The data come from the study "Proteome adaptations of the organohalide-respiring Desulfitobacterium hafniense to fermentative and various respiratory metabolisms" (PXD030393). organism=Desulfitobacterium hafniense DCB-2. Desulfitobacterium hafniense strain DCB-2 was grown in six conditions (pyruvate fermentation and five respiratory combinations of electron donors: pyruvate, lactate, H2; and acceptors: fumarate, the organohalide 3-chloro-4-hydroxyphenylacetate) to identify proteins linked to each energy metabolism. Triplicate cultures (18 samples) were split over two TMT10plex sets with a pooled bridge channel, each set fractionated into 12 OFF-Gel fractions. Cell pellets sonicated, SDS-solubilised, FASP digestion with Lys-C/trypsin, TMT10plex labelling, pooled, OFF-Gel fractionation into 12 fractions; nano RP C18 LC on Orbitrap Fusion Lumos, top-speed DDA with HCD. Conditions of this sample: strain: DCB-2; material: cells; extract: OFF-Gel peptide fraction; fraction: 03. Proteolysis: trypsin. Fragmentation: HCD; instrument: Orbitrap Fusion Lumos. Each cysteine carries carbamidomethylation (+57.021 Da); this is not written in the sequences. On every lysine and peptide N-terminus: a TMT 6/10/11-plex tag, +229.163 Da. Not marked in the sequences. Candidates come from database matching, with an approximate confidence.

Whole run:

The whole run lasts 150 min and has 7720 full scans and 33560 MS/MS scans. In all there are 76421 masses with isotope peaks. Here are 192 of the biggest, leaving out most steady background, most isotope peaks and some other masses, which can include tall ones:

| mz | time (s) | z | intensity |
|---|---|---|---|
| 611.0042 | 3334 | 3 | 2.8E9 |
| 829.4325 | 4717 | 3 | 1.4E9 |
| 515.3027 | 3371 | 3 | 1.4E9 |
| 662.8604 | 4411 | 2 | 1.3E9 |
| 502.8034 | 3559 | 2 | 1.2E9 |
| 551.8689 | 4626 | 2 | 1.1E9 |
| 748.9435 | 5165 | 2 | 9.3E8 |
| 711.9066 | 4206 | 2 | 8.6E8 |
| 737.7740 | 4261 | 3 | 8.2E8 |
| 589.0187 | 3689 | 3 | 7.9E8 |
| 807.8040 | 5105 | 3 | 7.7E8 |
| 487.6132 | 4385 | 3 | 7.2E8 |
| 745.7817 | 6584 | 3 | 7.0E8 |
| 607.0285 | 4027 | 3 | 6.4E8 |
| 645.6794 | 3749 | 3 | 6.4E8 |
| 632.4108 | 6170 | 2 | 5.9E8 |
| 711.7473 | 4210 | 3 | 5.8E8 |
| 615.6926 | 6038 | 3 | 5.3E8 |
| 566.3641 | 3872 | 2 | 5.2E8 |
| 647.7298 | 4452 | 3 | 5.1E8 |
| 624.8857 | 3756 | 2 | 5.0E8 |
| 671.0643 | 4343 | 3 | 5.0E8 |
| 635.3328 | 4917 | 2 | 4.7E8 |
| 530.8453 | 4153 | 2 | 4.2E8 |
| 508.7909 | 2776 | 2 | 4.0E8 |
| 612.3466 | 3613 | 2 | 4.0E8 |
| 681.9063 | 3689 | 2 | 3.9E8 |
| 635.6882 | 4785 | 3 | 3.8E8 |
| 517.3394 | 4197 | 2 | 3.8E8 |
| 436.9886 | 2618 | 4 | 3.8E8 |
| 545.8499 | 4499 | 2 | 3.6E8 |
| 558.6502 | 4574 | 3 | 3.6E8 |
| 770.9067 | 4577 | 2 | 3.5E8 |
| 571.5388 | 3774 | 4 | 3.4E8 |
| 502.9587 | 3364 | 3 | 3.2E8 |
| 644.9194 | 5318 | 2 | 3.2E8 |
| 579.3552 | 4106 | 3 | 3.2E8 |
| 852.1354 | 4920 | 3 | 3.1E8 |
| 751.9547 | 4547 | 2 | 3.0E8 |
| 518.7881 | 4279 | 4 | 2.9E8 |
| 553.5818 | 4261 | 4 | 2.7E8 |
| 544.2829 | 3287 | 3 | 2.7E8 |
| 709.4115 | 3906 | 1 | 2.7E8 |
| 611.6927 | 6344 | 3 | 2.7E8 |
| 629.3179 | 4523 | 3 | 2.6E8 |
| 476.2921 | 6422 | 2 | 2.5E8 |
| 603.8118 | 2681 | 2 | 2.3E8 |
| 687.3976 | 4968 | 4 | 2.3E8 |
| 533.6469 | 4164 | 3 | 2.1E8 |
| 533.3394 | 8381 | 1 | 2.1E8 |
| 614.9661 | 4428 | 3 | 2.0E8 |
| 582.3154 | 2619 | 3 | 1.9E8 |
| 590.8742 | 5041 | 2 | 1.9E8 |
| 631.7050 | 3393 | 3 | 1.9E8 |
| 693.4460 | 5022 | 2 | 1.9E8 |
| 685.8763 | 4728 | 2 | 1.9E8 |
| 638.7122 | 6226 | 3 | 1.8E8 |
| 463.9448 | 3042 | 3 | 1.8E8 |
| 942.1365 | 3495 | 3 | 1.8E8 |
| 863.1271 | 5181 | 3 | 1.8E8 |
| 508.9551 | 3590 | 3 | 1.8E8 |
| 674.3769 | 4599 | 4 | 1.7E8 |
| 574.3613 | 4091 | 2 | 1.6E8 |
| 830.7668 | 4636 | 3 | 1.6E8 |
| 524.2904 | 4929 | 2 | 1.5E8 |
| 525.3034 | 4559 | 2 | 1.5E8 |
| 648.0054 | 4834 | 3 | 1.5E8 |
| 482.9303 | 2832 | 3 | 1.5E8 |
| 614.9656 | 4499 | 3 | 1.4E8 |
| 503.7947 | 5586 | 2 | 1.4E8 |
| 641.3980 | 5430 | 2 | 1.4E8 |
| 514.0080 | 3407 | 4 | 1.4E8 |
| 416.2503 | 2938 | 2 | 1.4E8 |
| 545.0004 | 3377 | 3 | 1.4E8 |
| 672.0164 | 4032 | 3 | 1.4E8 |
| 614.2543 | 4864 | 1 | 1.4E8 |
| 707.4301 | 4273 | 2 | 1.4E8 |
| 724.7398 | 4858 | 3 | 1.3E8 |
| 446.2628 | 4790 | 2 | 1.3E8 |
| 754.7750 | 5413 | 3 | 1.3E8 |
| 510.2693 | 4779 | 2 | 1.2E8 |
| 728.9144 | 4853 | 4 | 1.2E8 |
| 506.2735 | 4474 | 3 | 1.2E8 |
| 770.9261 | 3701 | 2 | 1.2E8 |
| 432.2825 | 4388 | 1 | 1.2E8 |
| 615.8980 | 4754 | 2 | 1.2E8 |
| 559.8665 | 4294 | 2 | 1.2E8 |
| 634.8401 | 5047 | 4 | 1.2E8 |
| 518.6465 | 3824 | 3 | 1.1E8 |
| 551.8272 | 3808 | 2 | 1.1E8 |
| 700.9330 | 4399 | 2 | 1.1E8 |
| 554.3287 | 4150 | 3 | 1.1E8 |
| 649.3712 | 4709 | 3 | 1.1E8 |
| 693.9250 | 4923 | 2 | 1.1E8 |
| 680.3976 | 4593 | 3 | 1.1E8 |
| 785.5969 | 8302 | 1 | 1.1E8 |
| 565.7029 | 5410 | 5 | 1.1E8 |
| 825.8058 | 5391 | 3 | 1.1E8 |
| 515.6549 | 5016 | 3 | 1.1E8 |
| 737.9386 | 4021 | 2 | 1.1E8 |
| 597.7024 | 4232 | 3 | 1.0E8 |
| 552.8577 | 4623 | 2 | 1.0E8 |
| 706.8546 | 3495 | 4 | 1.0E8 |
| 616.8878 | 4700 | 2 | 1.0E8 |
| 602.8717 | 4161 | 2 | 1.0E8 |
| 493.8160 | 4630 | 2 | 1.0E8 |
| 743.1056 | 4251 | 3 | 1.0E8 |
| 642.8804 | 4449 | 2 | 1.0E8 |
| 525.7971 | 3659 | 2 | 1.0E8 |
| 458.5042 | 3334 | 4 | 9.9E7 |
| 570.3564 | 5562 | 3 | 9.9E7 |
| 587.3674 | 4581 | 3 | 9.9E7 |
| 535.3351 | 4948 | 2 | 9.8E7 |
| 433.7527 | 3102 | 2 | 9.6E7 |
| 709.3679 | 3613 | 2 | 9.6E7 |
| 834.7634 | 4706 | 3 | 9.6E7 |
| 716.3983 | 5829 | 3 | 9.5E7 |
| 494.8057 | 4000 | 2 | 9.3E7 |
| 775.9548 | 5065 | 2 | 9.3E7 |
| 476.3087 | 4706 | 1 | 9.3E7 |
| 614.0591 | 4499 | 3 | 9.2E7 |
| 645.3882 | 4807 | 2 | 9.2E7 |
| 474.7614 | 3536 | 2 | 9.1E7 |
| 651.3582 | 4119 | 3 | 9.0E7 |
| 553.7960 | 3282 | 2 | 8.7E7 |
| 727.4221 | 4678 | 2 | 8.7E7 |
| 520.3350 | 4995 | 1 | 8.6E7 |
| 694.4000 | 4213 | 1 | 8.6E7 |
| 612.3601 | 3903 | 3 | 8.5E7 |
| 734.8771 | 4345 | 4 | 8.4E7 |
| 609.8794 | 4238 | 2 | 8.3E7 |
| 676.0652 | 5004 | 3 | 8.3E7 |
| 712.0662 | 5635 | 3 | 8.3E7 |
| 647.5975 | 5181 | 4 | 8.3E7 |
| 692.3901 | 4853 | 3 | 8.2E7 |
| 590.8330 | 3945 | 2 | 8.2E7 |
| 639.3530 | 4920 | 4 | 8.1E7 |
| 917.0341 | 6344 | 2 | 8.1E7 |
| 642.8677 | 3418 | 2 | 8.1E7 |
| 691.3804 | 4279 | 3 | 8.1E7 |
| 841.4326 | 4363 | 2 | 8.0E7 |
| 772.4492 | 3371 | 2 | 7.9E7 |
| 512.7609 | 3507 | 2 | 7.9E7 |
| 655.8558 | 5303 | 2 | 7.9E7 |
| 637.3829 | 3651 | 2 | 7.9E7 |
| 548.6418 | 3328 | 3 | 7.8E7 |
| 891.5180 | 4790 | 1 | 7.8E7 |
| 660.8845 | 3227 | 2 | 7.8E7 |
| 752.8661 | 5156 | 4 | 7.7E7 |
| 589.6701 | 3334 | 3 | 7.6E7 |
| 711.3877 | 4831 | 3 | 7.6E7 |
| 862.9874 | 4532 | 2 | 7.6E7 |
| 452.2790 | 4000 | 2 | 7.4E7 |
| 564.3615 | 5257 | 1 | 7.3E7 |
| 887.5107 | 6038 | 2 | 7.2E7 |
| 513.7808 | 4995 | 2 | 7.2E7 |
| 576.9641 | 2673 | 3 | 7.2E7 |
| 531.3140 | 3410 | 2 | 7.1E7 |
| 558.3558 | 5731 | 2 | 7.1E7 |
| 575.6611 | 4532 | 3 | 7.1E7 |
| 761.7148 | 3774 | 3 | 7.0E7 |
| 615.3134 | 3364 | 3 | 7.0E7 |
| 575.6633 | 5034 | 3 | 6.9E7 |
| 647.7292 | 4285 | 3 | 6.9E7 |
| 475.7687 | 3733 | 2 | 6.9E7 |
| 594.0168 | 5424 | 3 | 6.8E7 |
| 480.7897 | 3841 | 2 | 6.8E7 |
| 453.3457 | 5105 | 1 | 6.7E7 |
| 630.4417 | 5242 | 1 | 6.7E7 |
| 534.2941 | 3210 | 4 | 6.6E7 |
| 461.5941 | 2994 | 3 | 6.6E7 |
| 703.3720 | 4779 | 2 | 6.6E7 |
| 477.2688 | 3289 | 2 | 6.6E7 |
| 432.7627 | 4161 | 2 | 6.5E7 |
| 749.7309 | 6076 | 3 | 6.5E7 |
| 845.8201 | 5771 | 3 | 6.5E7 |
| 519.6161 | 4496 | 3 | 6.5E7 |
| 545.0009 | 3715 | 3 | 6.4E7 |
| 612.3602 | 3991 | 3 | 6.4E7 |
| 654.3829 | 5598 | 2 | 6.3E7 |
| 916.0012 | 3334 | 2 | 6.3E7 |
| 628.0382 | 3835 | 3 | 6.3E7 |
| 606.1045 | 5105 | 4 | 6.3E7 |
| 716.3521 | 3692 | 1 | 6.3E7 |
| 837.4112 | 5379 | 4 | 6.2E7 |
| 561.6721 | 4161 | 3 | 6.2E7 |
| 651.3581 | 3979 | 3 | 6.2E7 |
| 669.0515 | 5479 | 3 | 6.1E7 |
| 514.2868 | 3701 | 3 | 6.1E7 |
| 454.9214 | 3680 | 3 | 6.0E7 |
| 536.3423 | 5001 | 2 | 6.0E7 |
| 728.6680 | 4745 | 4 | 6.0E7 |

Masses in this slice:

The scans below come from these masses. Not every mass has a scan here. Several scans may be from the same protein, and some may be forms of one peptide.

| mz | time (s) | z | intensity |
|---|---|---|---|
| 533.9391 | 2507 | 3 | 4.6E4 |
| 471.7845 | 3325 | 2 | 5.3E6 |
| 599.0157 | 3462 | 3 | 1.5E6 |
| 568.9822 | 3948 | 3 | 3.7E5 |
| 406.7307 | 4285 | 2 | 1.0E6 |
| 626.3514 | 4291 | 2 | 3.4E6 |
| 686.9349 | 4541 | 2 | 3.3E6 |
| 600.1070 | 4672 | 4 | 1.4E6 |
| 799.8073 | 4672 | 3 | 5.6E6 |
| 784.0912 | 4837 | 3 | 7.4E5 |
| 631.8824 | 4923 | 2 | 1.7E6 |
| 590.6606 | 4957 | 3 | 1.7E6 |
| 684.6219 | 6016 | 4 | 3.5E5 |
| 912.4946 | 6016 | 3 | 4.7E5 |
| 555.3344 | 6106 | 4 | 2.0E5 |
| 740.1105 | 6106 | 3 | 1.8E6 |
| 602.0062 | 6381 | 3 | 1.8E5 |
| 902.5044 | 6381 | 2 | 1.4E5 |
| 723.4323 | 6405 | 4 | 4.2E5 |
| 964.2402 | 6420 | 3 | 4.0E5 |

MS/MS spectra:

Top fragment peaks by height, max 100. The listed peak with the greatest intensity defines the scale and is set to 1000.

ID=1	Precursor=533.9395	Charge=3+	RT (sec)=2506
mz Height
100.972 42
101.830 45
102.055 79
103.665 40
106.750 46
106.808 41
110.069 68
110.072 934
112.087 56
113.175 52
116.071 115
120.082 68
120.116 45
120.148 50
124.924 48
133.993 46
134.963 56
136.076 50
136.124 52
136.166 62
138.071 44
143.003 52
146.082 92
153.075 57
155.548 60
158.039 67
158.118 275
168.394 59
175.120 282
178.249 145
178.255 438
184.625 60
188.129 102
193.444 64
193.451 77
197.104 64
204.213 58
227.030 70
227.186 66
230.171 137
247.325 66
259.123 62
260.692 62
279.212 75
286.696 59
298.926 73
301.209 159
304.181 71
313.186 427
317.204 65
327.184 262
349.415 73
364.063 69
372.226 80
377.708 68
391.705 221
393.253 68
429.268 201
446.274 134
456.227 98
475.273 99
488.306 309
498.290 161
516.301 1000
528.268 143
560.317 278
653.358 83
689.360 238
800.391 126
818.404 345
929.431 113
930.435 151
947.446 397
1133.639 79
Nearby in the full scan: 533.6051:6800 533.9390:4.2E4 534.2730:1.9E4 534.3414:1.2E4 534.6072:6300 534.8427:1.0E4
Putative IDs:
1) AAGSHQ[Deamidated]EENGTLR [99%]
Source protein: PAS modulated sigma54 specific transcriptional regulator, Fis family (Dhaf_0604, B8FV24)
Fragment ions:
102.055  E immonium
110.072  H immonium
112.087  R-NH3 immonium
175.120  y1
230.171  intact tag
301.209  b1
327.184  b5++
372.226  y3-NH3
391.705  b6++
429.268  b3
446.274  y4
456.227  b7++
488.306  a4
498.290  b4-H2O
516.301  b4
560.317  y5
653.358  b5
689.360  y6
800.391  y7-H2O
818.404  y7
929.431  y8-H2O
947.446  y8

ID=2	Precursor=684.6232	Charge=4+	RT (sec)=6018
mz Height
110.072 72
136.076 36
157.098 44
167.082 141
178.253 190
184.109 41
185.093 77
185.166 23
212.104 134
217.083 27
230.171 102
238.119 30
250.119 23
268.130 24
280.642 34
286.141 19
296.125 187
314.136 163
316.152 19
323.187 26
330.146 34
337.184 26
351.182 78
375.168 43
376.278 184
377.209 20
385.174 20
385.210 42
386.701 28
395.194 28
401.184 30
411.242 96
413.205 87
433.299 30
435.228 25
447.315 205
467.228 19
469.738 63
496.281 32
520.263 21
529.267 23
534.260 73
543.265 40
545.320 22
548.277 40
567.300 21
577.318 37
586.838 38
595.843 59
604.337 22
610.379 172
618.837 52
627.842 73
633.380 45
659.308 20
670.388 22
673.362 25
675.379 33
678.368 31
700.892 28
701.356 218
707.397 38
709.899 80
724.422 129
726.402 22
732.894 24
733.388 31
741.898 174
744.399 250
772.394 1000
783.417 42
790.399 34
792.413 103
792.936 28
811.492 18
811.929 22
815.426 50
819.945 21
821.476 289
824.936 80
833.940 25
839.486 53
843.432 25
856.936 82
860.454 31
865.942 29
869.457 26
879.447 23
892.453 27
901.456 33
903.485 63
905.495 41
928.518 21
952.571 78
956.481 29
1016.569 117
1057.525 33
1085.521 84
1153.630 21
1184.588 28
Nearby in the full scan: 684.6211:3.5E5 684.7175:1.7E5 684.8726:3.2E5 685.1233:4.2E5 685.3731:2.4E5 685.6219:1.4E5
Putative IDs:
1) M[Oxidation]INEGLLHTIDM[Oxidation]TAIPNYAK [99%]
Source protein: Extracellular solute-binding protein family 1 (Dhaf_2583, B8FVA1)
Fragment ions:
110.072  H immonium
136.076  Y immonium
184.109  int PN-CO
212.104  int PN
230.171  intact tag
375.168  int PNY
376.278  y1
377.209  b1
411.242  y5++
447.315  y2
467.228  int HTID
577.318  b8++
604.337  b3
610.379  y3
618.837  b9-H2O++
627.842  b9++
675.379  b10-H2O++
707.397  y4-NH3
724.422  y4
726.402  b5-CH4SO
732.894  b11-H2O++
741.898  b11++
772.394  b5-H2O
783.417  y12-NH3++
790.399  b5
821.476  y5
839.486  b6-CH4SO
856.936  b13-H2O++
860.454  y13++
865.942  b13++
892.453  b14-H2O++
901.456  b14++
903.485  b6
952.571  b7-CH4SO
1016.569  b7
1153.630  b8

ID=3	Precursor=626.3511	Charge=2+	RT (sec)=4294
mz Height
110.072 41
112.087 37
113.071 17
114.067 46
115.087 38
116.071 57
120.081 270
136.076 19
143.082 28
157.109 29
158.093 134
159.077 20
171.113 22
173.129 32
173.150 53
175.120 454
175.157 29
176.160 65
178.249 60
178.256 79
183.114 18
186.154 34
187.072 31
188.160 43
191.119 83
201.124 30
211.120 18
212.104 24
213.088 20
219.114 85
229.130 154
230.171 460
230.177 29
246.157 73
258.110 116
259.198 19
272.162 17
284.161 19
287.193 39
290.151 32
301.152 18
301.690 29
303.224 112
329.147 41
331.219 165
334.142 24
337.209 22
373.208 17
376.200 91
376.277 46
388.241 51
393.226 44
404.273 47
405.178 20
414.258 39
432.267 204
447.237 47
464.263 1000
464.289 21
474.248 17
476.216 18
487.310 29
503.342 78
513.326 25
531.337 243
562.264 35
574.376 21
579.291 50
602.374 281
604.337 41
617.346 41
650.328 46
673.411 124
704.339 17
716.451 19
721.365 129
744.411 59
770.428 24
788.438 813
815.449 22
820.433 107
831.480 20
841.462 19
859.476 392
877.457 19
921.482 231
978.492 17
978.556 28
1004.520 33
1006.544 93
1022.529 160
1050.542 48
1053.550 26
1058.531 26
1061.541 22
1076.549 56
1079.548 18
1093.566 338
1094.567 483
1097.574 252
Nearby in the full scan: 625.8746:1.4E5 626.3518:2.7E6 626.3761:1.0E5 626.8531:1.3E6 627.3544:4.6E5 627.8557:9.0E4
Putative IDs:
1) TTVAADAFAR [99%]
Source protein: Methionine--tRNA ligase (metG, B8FY31)
Fragment ions:
112.087  R-NH3 immonium
115.087  int AA-CO
120.081  F immonium
143.082  int AA
157.109  y1-H2O
158.093  y1-NH3
159.077  int AD-CO
171.113  int VA
173.129  int TV-CO
175.120  y1
183.114  int TV-H2O
187.072  int AD
191.119  int AF-CO
201.124  int TV
219.114  int AF
229.130  y2-NH3
230.171  intact tag
246.157  y2
258.110  int AAD
272.162  int TVA
290.151  y5++
303.224  a1
329.147  int AADA
331.219  b1
334.142  int DAF
376.200  y3-NH3
393.226  y3
404.273  a2
405.178  int ADAF
414.258  b2-H2O
432.267  b2
447.237  y4-NH3
464.263  y4
503.342  a3
513.326  b3-H2O
531.337  b3
562.264  y5-NH3
574.376  a4
579.291  y5
602.374  b4
617.346  precursor-H2O++
650.328  y6
673.411  b5
704.339  y7-NH3
721.365  y7
770.428  b6-H2O
788.438  b6
820.433  y8
831.480  a7
841.462  b7-H2O
859.476  b7
921.482  y9
978.556  a8
1006.544  b8

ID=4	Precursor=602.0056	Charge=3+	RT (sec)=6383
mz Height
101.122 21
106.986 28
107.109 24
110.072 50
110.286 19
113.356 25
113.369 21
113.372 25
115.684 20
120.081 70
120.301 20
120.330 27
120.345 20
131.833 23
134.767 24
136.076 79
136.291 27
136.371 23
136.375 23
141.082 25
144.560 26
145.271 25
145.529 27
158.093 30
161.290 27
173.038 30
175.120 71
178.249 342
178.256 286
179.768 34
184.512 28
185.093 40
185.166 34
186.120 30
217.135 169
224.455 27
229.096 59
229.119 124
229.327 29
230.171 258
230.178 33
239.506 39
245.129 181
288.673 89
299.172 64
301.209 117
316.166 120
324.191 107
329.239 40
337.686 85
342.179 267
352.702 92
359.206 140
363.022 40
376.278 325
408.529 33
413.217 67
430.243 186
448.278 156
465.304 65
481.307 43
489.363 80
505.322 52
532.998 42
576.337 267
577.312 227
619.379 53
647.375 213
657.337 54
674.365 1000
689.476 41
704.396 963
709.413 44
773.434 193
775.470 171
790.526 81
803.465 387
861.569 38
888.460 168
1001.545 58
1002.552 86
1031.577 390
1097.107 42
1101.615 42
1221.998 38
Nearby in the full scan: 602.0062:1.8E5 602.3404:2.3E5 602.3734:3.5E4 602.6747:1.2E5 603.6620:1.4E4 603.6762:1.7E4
Putative IDs:
1) AFQAGVIDVPFAPSR [99%]
Source protein: Glutamate mutase epsilon subunit (glmE, B8FVK4)
Fragment ions:
120.081  F immonium
158.093  y1-NH3
175.120  y1
185.093  int PS
217.135  int PF-CO
229.119  int ID
230.171  intact tag
245.129  int PF
301.209  b1
316.166  int PFA
337.686  y6++
342.179  y3-NH3
359.206  y3
413.217  y4-NH3
430.243  y4
448.278  b2
576.337  b3
577.312  y5
619.379  a4
647.375  b4
657.337  y6-NH3
674.365  y6
704.396  b5
773.434  y7
775.470  a6
803.465  b6
888.460  y8
1001.545  y9
1031.577  b8

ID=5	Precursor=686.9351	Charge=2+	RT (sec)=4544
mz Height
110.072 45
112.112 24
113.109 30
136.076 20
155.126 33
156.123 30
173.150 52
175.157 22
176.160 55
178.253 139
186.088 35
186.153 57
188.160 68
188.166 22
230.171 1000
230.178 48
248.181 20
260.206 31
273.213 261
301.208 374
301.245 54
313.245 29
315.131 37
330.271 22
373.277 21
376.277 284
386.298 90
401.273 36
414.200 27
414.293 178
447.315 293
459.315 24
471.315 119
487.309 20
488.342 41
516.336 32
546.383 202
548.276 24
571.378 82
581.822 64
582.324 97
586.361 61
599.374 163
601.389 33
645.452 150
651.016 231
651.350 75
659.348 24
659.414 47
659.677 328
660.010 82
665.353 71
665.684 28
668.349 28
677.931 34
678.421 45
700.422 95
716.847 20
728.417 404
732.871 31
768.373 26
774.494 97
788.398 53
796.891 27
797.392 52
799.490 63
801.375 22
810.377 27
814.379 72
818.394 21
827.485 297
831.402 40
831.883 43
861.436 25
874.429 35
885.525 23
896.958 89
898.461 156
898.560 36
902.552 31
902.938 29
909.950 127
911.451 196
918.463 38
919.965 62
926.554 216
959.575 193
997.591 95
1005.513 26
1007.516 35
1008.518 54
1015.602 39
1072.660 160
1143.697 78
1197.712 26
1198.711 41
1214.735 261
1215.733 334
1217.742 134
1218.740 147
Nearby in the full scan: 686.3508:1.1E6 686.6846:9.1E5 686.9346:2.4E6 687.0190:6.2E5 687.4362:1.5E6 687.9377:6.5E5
Putative IDs:
1) ALGQEVVAK [99%]
Source protein: Methionine--tRNA ligase (metG, B8FY31)
Fragment ions:
230.171  intact tag
273.213  a1
301.208  b1
315.131  int GQE
376.277  y1
386.298  a2
414.200  int GQEV
414.293  b2
447.315  y2
471.315  b3
546.383  y3
571.378  a4
599.374  b4
645.452  y4
677.931  precursor-H2O++
678.421  precursor-NH3++
700.422  a5
728.417  b5
774.494  y5
799.490  a6
827.485  b6
885.525  y6-NH3
898.560  a7
902.552  y6
926.554  b7
959.575  y7
997.591  b8
1072.660  y8

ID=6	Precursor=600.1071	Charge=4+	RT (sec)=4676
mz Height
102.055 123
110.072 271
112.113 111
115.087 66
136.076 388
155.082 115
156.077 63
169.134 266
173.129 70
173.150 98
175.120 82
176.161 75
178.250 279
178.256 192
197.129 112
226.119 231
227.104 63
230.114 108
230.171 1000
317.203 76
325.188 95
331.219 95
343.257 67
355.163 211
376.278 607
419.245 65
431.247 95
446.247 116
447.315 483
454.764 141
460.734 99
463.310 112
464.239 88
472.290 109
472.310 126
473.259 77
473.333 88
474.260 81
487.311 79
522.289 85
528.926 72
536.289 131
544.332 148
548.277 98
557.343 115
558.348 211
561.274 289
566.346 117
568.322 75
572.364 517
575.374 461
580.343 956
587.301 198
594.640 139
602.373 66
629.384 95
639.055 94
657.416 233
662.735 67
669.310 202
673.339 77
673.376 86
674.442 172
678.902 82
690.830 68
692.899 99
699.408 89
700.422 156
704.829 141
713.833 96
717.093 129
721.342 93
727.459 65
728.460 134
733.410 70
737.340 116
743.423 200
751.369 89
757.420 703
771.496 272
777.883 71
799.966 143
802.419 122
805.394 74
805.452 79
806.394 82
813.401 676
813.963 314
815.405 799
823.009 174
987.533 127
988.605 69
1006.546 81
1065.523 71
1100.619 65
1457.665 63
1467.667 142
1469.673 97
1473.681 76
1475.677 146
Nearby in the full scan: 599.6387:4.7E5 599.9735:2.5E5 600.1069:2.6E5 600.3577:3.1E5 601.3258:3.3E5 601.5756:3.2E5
Putative IDs:
1) SNLEEKPQELPVQAK [99%]
Source protein: DNA topoisomerase (Dhaf_3236, B8G1K2)
Fragment ions:
102.055  E immonium
230.171  intact tag
317.203  b1
325.188  int PVQ
355.163  int PQE
376.278  y1
431.247  b2
447.315  y2
544.332  b3
558.348  y3-NH3
575.374  y3
580.343  b6++
657.416  y4-NH3
673.376  b4
674.442  y4
692.899  b8++
757.420  b9++
771.496  y5
802.419  b5
805.452  b10-NH3++
813.963  b10++

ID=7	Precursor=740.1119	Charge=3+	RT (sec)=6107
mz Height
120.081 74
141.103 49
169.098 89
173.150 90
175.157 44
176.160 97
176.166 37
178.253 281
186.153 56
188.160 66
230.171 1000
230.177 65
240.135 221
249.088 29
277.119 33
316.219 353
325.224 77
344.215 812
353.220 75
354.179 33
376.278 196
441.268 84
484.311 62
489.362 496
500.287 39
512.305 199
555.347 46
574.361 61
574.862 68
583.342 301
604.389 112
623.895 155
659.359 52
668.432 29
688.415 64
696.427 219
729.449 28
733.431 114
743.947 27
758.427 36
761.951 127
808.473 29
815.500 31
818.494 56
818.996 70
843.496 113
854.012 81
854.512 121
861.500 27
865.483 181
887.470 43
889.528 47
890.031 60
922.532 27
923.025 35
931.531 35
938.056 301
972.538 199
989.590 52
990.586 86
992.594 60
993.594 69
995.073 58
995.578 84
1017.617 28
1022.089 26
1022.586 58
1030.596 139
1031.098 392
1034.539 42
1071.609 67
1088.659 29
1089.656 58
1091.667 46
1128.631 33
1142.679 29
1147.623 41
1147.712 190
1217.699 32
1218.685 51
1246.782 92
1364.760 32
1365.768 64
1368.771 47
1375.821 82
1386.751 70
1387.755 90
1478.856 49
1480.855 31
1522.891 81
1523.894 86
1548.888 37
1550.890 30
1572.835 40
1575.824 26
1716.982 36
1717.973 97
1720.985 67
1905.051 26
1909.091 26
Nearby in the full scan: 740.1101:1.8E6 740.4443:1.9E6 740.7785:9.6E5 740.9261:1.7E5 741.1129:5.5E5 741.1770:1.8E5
Putative IDs:
1) NPAALFEVGKEDLK [99%]
Source protein: Smf/DprA SLOG domain-containing protein (Dhaf_0674, B8FVV3)
Fragment ions:
120.081  F immonium
141.103  int PA-CO
169.098  int PA
230.171  intact tag
240.135  int PAA
277.119  int FE
316.219  a1
344.215  b1
353.220  int PAAL
376.278  y1
441.268  b2
484.311  a3
489.362  y2
500.287  int PAALF
512.305  b3
555.347  a4
574.361  y6++
574.862  y6++ isotope
583.342  b4
604.389  y3
623.895  y7++
659.359  int GKED
668.432  a5
688.415  y8++
696.427  b5
733.431  y4
761.951  y9++
815.500  a6
818.494  y10++
818.996  y10++ isotope
843.496  b6
854.012  y11++
854.512  y11++ isotope
865.483  b12++
889.528  y12++
890.031  y12++ isotope
938.056  y13++
972.538  b7
1071.609  b8
1128.631  b9
1147.712  y6
1246.782  y7
1375.821  y8
1522.891  y9
1523.894  y9 isotope

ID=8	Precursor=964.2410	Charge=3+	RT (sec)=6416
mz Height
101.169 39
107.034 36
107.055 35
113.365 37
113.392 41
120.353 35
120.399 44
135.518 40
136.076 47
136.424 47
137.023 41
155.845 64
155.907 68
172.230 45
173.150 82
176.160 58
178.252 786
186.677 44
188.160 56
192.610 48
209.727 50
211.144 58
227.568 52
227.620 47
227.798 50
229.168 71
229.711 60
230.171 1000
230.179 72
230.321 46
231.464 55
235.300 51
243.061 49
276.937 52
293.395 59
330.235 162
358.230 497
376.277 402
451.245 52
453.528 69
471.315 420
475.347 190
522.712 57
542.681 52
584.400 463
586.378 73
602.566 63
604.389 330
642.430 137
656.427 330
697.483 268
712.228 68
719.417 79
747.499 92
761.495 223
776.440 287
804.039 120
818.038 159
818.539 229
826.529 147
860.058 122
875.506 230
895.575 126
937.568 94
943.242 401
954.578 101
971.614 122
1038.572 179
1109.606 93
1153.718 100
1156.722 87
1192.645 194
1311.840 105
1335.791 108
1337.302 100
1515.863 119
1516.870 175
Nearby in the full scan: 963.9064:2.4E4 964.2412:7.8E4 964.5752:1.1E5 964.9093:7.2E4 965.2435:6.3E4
Putative IDs:
1) QLLIEQKPLLM[Oxidation]AYVGDEVK [99%]
Source protein: Extracellular solute-binding protein family 1 (Dhaf_2583, B8FVA1)
Fragment ions:
136.076  Y immonium
211.144  int PL
230.171  intact tag
330.235  a1
358.230  b1
376.277  y1
471.315  b2
475.347  y2
584.400  b3
586.378  y3-H2O
604.389  y3
656.427  b7++
697.483  b4
719.417  y4
761.495  b9++
776.440  y5
818.038  b10++
818.539  b10++ isotope
826.529  b5
875.506  y6
937.568  b6-NH3
954.578  b6
1038.572  y7
1109.606  y8
1192.645  y9-CH4SO
1311.840  b7
1515.863  y12-CH4SO
1516.870  y12-CH4SO isotope

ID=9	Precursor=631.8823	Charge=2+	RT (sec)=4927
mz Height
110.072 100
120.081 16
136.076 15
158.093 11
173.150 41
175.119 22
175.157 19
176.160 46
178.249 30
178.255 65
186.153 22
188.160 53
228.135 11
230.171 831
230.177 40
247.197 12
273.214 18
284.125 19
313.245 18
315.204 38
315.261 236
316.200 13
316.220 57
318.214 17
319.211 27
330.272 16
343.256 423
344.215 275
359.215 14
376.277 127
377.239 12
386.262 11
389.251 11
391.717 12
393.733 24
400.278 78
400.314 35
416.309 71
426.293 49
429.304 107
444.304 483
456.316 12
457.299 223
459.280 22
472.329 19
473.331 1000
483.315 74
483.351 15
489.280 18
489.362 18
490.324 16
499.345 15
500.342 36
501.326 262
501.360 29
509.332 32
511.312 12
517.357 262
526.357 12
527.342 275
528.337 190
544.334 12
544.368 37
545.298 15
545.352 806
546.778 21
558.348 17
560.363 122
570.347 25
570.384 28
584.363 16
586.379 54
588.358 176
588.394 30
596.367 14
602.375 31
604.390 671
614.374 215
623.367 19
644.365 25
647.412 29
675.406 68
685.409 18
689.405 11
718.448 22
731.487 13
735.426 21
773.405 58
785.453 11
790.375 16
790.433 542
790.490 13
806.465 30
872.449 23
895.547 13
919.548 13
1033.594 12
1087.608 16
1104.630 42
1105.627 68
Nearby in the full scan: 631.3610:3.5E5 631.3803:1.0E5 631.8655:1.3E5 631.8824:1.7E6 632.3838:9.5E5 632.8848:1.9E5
Putative IDs:
1) NLAFDPK [99%]
Source protein: Extracellular solute-binding protein family 1 (Dhaf_2583, B8FVA1)
Fragment ions:
120.081  F immonium
230.171  intact tag
316.220  a1
344.215  b1
359.215  y4-H2O++
376.277  y1
429.304  a2
457.299  b2
473.331  y2
500.342  a3
511.312  b3-NH3
528.337  b3
570.347  y3-H2O
588.358  y3
623.367  precursor-NH3++
647.412  a4
675.406  b4
735.426  y4
773.405  b5-NH3
790.433  b5
806.465  y5
919.548  y6

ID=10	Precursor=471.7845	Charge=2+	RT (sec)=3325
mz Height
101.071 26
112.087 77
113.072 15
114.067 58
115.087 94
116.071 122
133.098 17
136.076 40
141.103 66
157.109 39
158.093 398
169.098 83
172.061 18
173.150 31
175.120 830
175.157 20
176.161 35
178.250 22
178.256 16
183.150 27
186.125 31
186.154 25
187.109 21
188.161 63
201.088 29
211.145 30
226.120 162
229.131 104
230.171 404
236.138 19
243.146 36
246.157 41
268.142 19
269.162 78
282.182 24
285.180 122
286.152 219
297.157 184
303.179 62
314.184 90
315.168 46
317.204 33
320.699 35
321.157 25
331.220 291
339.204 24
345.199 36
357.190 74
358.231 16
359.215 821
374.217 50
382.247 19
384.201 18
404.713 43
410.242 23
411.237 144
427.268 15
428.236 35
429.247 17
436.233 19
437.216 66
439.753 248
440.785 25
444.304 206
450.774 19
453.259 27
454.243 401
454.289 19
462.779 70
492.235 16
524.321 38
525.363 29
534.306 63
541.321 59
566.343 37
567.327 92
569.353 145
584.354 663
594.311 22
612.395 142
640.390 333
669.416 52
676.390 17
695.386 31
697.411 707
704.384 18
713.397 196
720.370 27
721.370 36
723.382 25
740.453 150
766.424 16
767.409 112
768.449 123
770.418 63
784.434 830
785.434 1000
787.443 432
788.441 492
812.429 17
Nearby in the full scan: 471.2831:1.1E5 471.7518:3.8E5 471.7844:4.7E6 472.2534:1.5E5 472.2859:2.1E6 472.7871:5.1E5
Putative IDs:
1) ELPAGAR [90%]
Source protein: Methionine--tRNA ligase (metG, B8FY31)
Fragment ions:
112.087  R-NH3 immonium
141.103  int PA-CO
157.109  y1-H2O
158.093  y1-NH3
169.098  int PA
175.120  y1
183.150  int LP-CO
211.145  int LP
226.120  int PAG
229.131  y2-NH3
230.171  intact tag
236.138  y5++
246.157  y2
282.182  int LPA
286.152  y3-NH3
297.157  int PAGA
303.179  y3
331.220  a1
339.204  int LPAG
357.190  y4-NH3
359.215  b1
374.217  y4
444.304  a2
454.243  y5-NH3
454.289  b2-H2O
462.779  precursor-H2O++
567.327  y6-NH3
569.353  b3
584.354  y6
612.395  a4
640.390  b4
669.416  a5
697.411  b5
740.453  a6
768.449  b6

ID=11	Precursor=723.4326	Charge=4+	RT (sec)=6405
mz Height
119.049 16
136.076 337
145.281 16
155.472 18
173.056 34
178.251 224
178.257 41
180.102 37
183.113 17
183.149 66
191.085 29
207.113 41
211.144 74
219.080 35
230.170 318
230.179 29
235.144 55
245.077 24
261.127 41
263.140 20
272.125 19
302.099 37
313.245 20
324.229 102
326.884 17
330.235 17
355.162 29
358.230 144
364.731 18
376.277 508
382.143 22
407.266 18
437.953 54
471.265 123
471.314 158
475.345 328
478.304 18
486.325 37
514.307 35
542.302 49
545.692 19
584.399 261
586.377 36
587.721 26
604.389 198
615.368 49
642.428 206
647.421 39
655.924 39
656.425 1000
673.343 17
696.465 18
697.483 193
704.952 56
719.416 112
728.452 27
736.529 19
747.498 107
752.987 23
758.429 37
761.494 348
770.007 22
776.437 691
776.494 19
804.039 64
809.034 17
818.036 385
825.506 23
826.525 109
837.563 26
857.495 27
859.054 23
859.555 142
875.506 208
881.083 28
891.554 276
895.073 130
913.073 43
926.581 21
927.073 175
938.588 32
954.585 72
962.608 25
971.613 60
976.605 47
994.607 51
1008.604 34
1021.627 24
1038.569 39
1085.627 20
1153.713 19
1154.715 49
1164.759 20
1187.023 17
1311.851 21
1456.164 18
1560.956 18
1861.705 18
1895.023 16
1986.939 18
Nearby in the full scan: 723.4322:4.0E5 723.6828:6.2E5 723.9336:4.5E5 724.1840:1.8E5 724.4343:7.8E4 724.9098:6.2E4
The same neutral mass as scan 8, in a different charge state and at about the same time. Shared peaks include scan 8's b10++, y1, y2, y3, y4, y5, y6 and y7.
Putative IDs:
1) QLLIEQKPLLM[Oxidation]AYVGDEVK [99%]
Source protein: Extracellular solute-binding protein family 1 (Dhaf_2583, B8FVA1)
Fragment ions:
136.076  Y immonium
173.056  int GD
183.149  int PL-CO
191.085  int M[Oxidation]A-CO
211.144  int PL
219.080  int M[Oxidation]A
230.170  intact tag
235.144  int YV-CO
245.077  int DE
261.127  int LM[Oxidation]
263.140  int YV
272.125  int VGD
302.099  int GDE
324.229  int PLL
330.235  a1
358.230  b1
376.277  y1
382.143  int M[Oxidation]AY
471.265  int PLLM[Oxidation]
471.314  b2
475.345  y2
486.325  int QK
542.302  int PLLM[Oxidation]A
584.399  b3
586.377  y3-H2O
604.389  y3
615.368  int EQK
647.421  b7-H2O++
656.425  b7++
696.465  int QKPL
697.483  b4
704.952  b8++
719.416  y4
728.452  int IEQK
752.987  b9-NH3++
758.429  y5-H2O
761.494  b9++
776.437  y5
809.034  b10-H2O++
818.036  b10++
826.525  b5
857.495  y6-H2O
875.506  y6
891.554  b11++
927.073  b12++
954.585  b6
1008.604  b13++
1038.569  y7
1311.851  b7

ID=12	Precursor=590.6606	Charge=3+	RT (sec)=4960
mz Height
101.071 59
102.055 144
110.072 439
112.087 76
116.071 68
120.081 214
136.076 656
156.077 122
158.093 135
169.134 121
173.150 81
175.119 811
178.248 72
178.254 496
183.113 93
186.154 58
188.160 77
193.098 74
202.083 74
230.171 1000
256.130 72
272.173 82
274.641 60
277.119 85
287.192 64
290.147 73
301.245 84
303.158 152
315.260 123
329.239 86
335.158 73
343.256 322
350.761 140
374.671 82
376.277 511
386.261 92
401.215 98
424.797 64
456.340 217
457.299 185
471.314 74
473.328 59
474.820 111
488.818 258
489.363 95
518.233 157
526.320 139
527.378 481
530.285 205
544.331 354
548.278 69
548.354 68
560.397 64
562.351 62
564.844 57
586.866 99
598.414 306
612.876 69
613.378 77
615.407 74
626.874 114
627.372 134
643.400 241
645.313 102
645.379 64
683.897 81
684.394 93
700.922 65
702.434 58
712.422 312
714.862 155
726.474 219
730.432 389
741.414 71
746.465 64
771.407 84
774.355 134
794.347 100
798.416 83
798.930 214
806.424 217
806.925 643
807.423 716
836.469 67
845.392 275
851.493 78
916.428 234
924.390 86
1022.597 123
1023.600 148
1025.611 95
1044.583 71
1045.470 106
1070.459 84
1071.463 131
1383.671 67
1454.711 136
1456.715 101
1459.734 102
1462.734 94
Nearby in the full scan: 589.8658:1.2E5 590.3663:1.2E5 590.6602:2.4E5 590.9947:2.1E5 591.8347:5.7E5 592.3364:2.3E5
Putative IDs:
1) LKFEFENNDR [95%]
Source protein: DNA topoisomerase (Dhaf_3236, B8G1K2)
Fragment ions:
102.055  E immonium
112.087  R-NH3 immonium
120.081  F immonium
158.093  y1-NH3
175.119  y1
230.171  intact tag
290.147  y2
315.260  a1
343.256  b1
350.761  b2++
488.818  b4++
518.233  y4
562.351  b5++
626.874  b6++
627.372  b6++ isotope
683.897  b7++
684.394  b7++ isotope
794.347  y6
1070.459  y8
Probable co-eluting peptide: ILAAQEAAEDFHAR, charge 3, m/z 590.99; its peaks: b2 456.340, b3 527.378, y4 530.285, b4 598.414, y5 645.313, b5 726.474, y6 774.355, y7 845.392, y8 916.428, y9 1045.470

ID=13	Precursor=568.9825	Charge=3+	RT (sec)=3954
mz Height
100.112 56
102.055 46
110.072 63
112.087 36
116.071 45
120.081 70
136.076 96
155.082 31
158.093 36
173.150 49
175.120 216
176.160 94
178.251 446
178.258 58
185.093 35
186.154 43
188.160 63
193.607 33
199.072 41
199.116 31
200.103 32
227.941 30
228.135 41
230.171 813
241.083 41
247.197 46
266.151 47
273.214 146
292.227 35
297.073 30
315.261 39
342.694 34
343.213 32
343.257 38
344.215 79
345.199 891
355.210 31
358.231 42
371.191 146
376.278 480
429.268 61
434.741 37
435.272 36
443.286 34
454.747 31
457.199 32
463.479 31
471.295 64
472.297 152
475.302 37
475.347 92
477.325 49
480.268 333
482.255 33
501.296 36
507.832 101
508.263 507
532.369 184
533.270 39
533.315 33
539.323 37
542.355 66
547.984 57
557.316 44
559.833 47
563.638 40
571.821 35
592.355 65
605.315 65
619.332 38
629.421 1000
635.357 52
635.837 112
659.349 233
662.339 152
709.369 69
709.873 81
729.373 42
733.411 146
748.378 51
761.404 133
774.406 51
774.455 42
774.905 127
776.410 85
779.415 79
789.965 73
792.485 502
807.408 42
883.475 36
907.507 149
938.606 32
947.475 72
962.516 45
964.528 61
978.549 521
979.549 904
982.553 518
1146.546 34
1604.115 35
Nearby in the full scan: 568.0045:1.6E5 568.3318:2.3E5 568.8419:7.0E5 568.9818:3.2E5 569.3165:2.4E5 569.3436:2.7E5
Putative IDs:
1) QAIAERNEEFIR [90%]
Source protein: Dihydropteroate synthase DHPS (Dhaf_3883, B8FSB1)
Fragment ions:
102.055  E immonium
112.087  R-NH3 immonium
120.081  F immonium
158.093  y1-NH3
175.120  y1
230.171  intact tag
358.231  b1
429.268  b2
435.272  y3
482.255  y7++
542.355  b3
635.837  b9++
709.369  b10++
709.873  b10++ isotope
807.408  y6
1146.546  y9-NH3

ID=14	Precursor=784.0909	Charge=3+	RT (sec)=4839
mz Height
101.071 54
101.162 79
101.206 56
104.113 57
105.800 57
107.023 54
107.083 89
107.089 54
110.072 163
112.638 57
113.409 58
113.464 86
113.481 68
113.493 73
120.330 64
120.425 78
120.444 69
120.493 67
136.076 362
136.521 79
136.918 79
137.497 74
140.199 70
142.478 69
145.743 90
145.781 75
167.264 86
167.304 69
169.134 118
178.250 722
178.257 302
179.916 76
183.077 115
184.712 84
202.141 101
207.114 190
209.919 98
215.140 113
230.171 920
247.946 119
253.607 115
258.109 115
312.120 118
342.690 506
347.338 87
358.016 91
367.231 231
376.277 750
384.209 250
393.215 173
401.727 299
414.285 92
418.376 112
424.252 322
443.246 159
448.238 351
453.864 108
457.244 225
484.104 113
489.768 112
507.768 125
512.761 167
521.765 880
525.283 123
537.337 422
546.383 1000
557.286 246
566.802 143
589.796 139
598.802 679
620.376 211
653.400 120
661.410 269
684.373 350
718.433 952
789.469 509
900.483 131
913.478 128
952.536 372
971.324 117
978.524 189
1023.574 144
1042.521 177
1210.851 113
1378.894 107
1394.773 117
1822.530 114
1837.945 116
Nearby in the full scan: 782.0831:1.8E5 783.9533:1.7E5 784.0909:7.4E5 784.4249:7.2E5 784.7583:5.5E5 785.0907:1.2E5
Putative IDs:
1) HGLM[Oxidation]TQEATLAYAGDGLK [99%]
Source protein: Carbon monoxide dehydrogenase (Dhaf_3792, B8FRP8)
Fragment ions:
101.071  Q immonium
110.072  H immonium
136.076  Y immonium
215.140  int TL
230.171  intact tag
258.109  int QE
342.690  b4++
367.231  b1
376.277  y1
384.209  b5-H2O++
393.215  b5++
424.252  b2
448.238  b6-H2O++
457.244  b6++
512.761  b7-H2O++
521.765  b7++
537.337  b3
546.383  y3
557.286  b8++
598.802  b9-H2O++
620.376  b4-CH4SO
661.410  y4
684.373  b4
718.433  y5
789.469  y6
913.478  b6
952.536  y7
978.524  b7-CH4SO
1023.574  y8
1042.521  b7

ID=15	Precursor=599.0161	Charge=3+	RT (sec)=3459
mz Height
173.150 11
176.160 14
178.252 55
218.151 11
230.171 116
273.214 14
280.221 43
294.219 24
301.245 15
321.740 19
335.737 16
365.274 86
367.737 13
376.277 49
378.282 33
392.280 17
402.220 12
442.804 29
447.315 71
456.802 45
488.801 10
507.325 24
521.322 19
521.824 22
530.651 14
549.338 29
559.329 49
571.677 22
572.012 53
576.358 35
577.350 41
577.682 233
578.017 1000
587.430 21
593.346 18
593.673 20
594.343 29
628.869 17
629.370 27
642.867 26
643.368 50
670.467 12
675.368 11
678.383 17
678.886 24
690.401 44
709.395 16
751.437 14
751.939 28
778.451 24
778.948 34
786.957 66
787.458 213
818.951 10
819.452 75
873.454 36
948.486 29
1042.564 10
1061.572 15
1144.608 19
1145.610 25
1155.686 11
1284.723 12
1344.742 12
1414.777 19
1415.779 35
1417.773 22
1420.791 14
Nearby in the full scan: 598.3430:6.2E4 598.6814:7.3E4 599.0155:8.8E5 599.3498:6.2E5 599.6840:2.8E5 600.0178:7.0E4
Putative IDs:
1) KM[Oxidation]IEENEAK [90%]
Source protein: Transcriptional regulator, MerR family (Dhaf_1083, B8FZR9)
Fragment ions:
230.171  intact tag
294.219  b1++
367.737  b2++
376.277  y1
447.315  y2
488.801  b4++
559.329  y3-NH3
576.358  y3
577.682  precursor-CH4SO+++
587.430  b1
670.467  b2-CH4SO
690.401  y4
819.452  y5
948.486  y6
1061.572  y7
1144.608  y8-CH4SO
1145.610  y8-CH4SO isotope
1155.686  b6-CH4SO
1284.723  b7-CH4SO

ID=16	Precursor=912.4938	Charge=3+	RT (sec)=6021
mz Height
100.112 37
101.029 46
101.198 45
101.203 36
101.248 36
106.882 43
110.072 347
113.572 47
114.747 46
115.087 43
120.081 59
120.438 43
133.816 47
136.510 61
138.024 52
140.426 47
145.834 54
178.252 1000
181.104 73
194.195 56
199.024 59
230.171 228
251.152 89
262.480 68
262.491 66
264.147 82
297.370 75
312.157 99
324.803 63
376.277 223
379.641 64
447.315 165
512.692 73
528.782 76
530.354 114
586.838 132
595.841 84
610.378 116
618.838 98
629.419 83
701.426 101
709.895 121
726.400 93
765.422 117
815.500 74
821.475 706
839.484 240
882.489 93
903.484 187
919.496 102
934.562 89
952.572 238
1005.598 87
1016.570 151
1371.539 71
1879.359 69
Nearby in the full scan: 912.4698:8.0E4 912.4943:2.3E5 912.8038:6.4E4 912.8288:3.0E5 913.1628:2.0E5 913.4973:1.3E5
Same neutral mass as scan 2, at another charge and at about the same time. The peaks in common include that scan's b6, b7, y1, y2, y3 and y5.
Putative IDs:
1) M[Oxidation]INEGLLHTIDM[Oxidation]TAIPNYAK [90%]
Source protein: Extracellular solute-binding protein family 1 (Dhaf_2583, B8FVA1)
Fragment ions:
110.072  H immonium
230.171  intact tag
376.277  y1
447.315  y2
610.378  y3
618.838  b9-H2O++
726.400  b5-CH4SO
821.475  y5
839.484  b6-CH4SO
903.484  b6
934.562  y6
952.572  b7-CH4SO
1005.598  y7
1016.570  b7

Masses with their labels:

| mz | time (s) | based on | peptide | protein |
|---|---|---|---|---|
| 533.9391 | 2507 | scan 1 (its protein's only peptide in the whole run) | AAGSHQ[Deamidated]EENGTLR | PAS modulated sigma54 specific transcriptional regulator, Fis family (B8FV24) (rests on one peptide) |
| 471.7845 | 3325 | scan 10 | ELPAGAR | metG |
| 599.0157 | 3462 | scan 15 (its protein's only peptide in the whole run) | KM[Oxidation]IEENEAK | Transcriptional regulator, MerR family (B8FZR9) (rests on one peptide) |
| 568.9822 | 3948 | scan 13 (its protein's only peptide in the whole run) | QAIAERNEEFIR | Dihydropteroate synthase DHPS (B8FSB1) (rests on one peptide) |
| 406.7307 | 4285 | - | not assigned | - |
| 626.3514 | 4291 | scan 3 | TTVAADAFAR | metG |
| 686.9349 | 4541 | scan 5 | ALGQEVVAK | metG |
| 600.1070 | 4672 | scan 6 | SNLEEKPQELPVQAK | DNA topoisomerase (B8G1K2) |
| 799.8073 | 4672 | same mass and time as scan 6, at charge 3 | SNLEEKPQELPVQAK | DNA topoisomerase (B8G1K2) |
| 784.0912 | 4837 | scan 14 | HGLM[Oxidation]TQEATLAYAGDGLK | Carbon monoxide dehydrogenase (B8FRP8) |
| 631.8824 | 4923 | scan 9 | NLAFDPK | Extracellular solute-binding protein family 1 (B8FVA1) |
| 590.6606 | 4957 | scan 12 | LKFEFENNDR | DNA topoisomerase (B8G1K2) |
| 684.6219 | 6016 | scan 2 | M[Oxidation]INEGLLHTIDM[Oxidation]TAIPNYAK | Extracellular solute-binding protein family 1 (B8FVA1) |
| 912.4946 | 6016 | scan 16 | M[Oxidation]INEGLLHTIDM[Oxidation]TAIPNYAK | Extracellular solute-binding protein family 1 (B8FVA1) |
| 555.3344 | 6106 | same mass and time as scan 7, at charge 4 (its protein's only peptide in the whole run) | NPAALFEVGKEDLK | Smf/DprA SLOG domain-containing protein (B8FVV3) (rests on one peptide) |
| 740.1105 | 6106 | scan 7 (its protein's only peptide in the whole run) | NPAALFEVGKEDLK | Smf/DprA SLOG domain-containing protein (B8FVV3) (rests on one peptide) |
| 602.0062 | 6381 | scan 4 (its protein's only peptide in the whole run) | AFQAGVIDVPFAPSR | glmE (rests on one peptide) |
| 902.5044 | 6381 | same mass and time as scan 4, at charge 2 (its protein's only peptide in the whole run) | AFQAGVIDVPFAPSR | glmE (rests on one peptide) |
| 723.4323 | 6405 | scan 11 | QLLIEQKPLLM[Oxidation]AYVGDEVK | Extracellular solute-binding protein family 1 (B8FVA1) |
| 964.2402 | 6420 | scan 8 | QLLIEQKPLLM[Oxidation]AYVGDEVK | Extracellular solute-binding protein family 1 (B8FVA1) |

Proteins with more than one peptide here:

- Scans 2, 8, 9, 11 and 16: 3 peptides of Extracellular solute-binding protein family 1 (Dhaf_2583, B8FVA1). These scans cover residues 93-112, 119-125 and 199-217 of its 349 residues.
- Scans 3, 5 and 10: 3 peptides of Methionine--tRNA ligase (metG, B8FY31). These scans cover residues 23-32, 385-393 and 639-645 of its 647 residues.
- Scans 6 and 12: 2 peptides of DNA topoisomerase (Dhaf_3236, B8G1K2). These scans cover residues 648-662 and 764-773 of its 777 residues.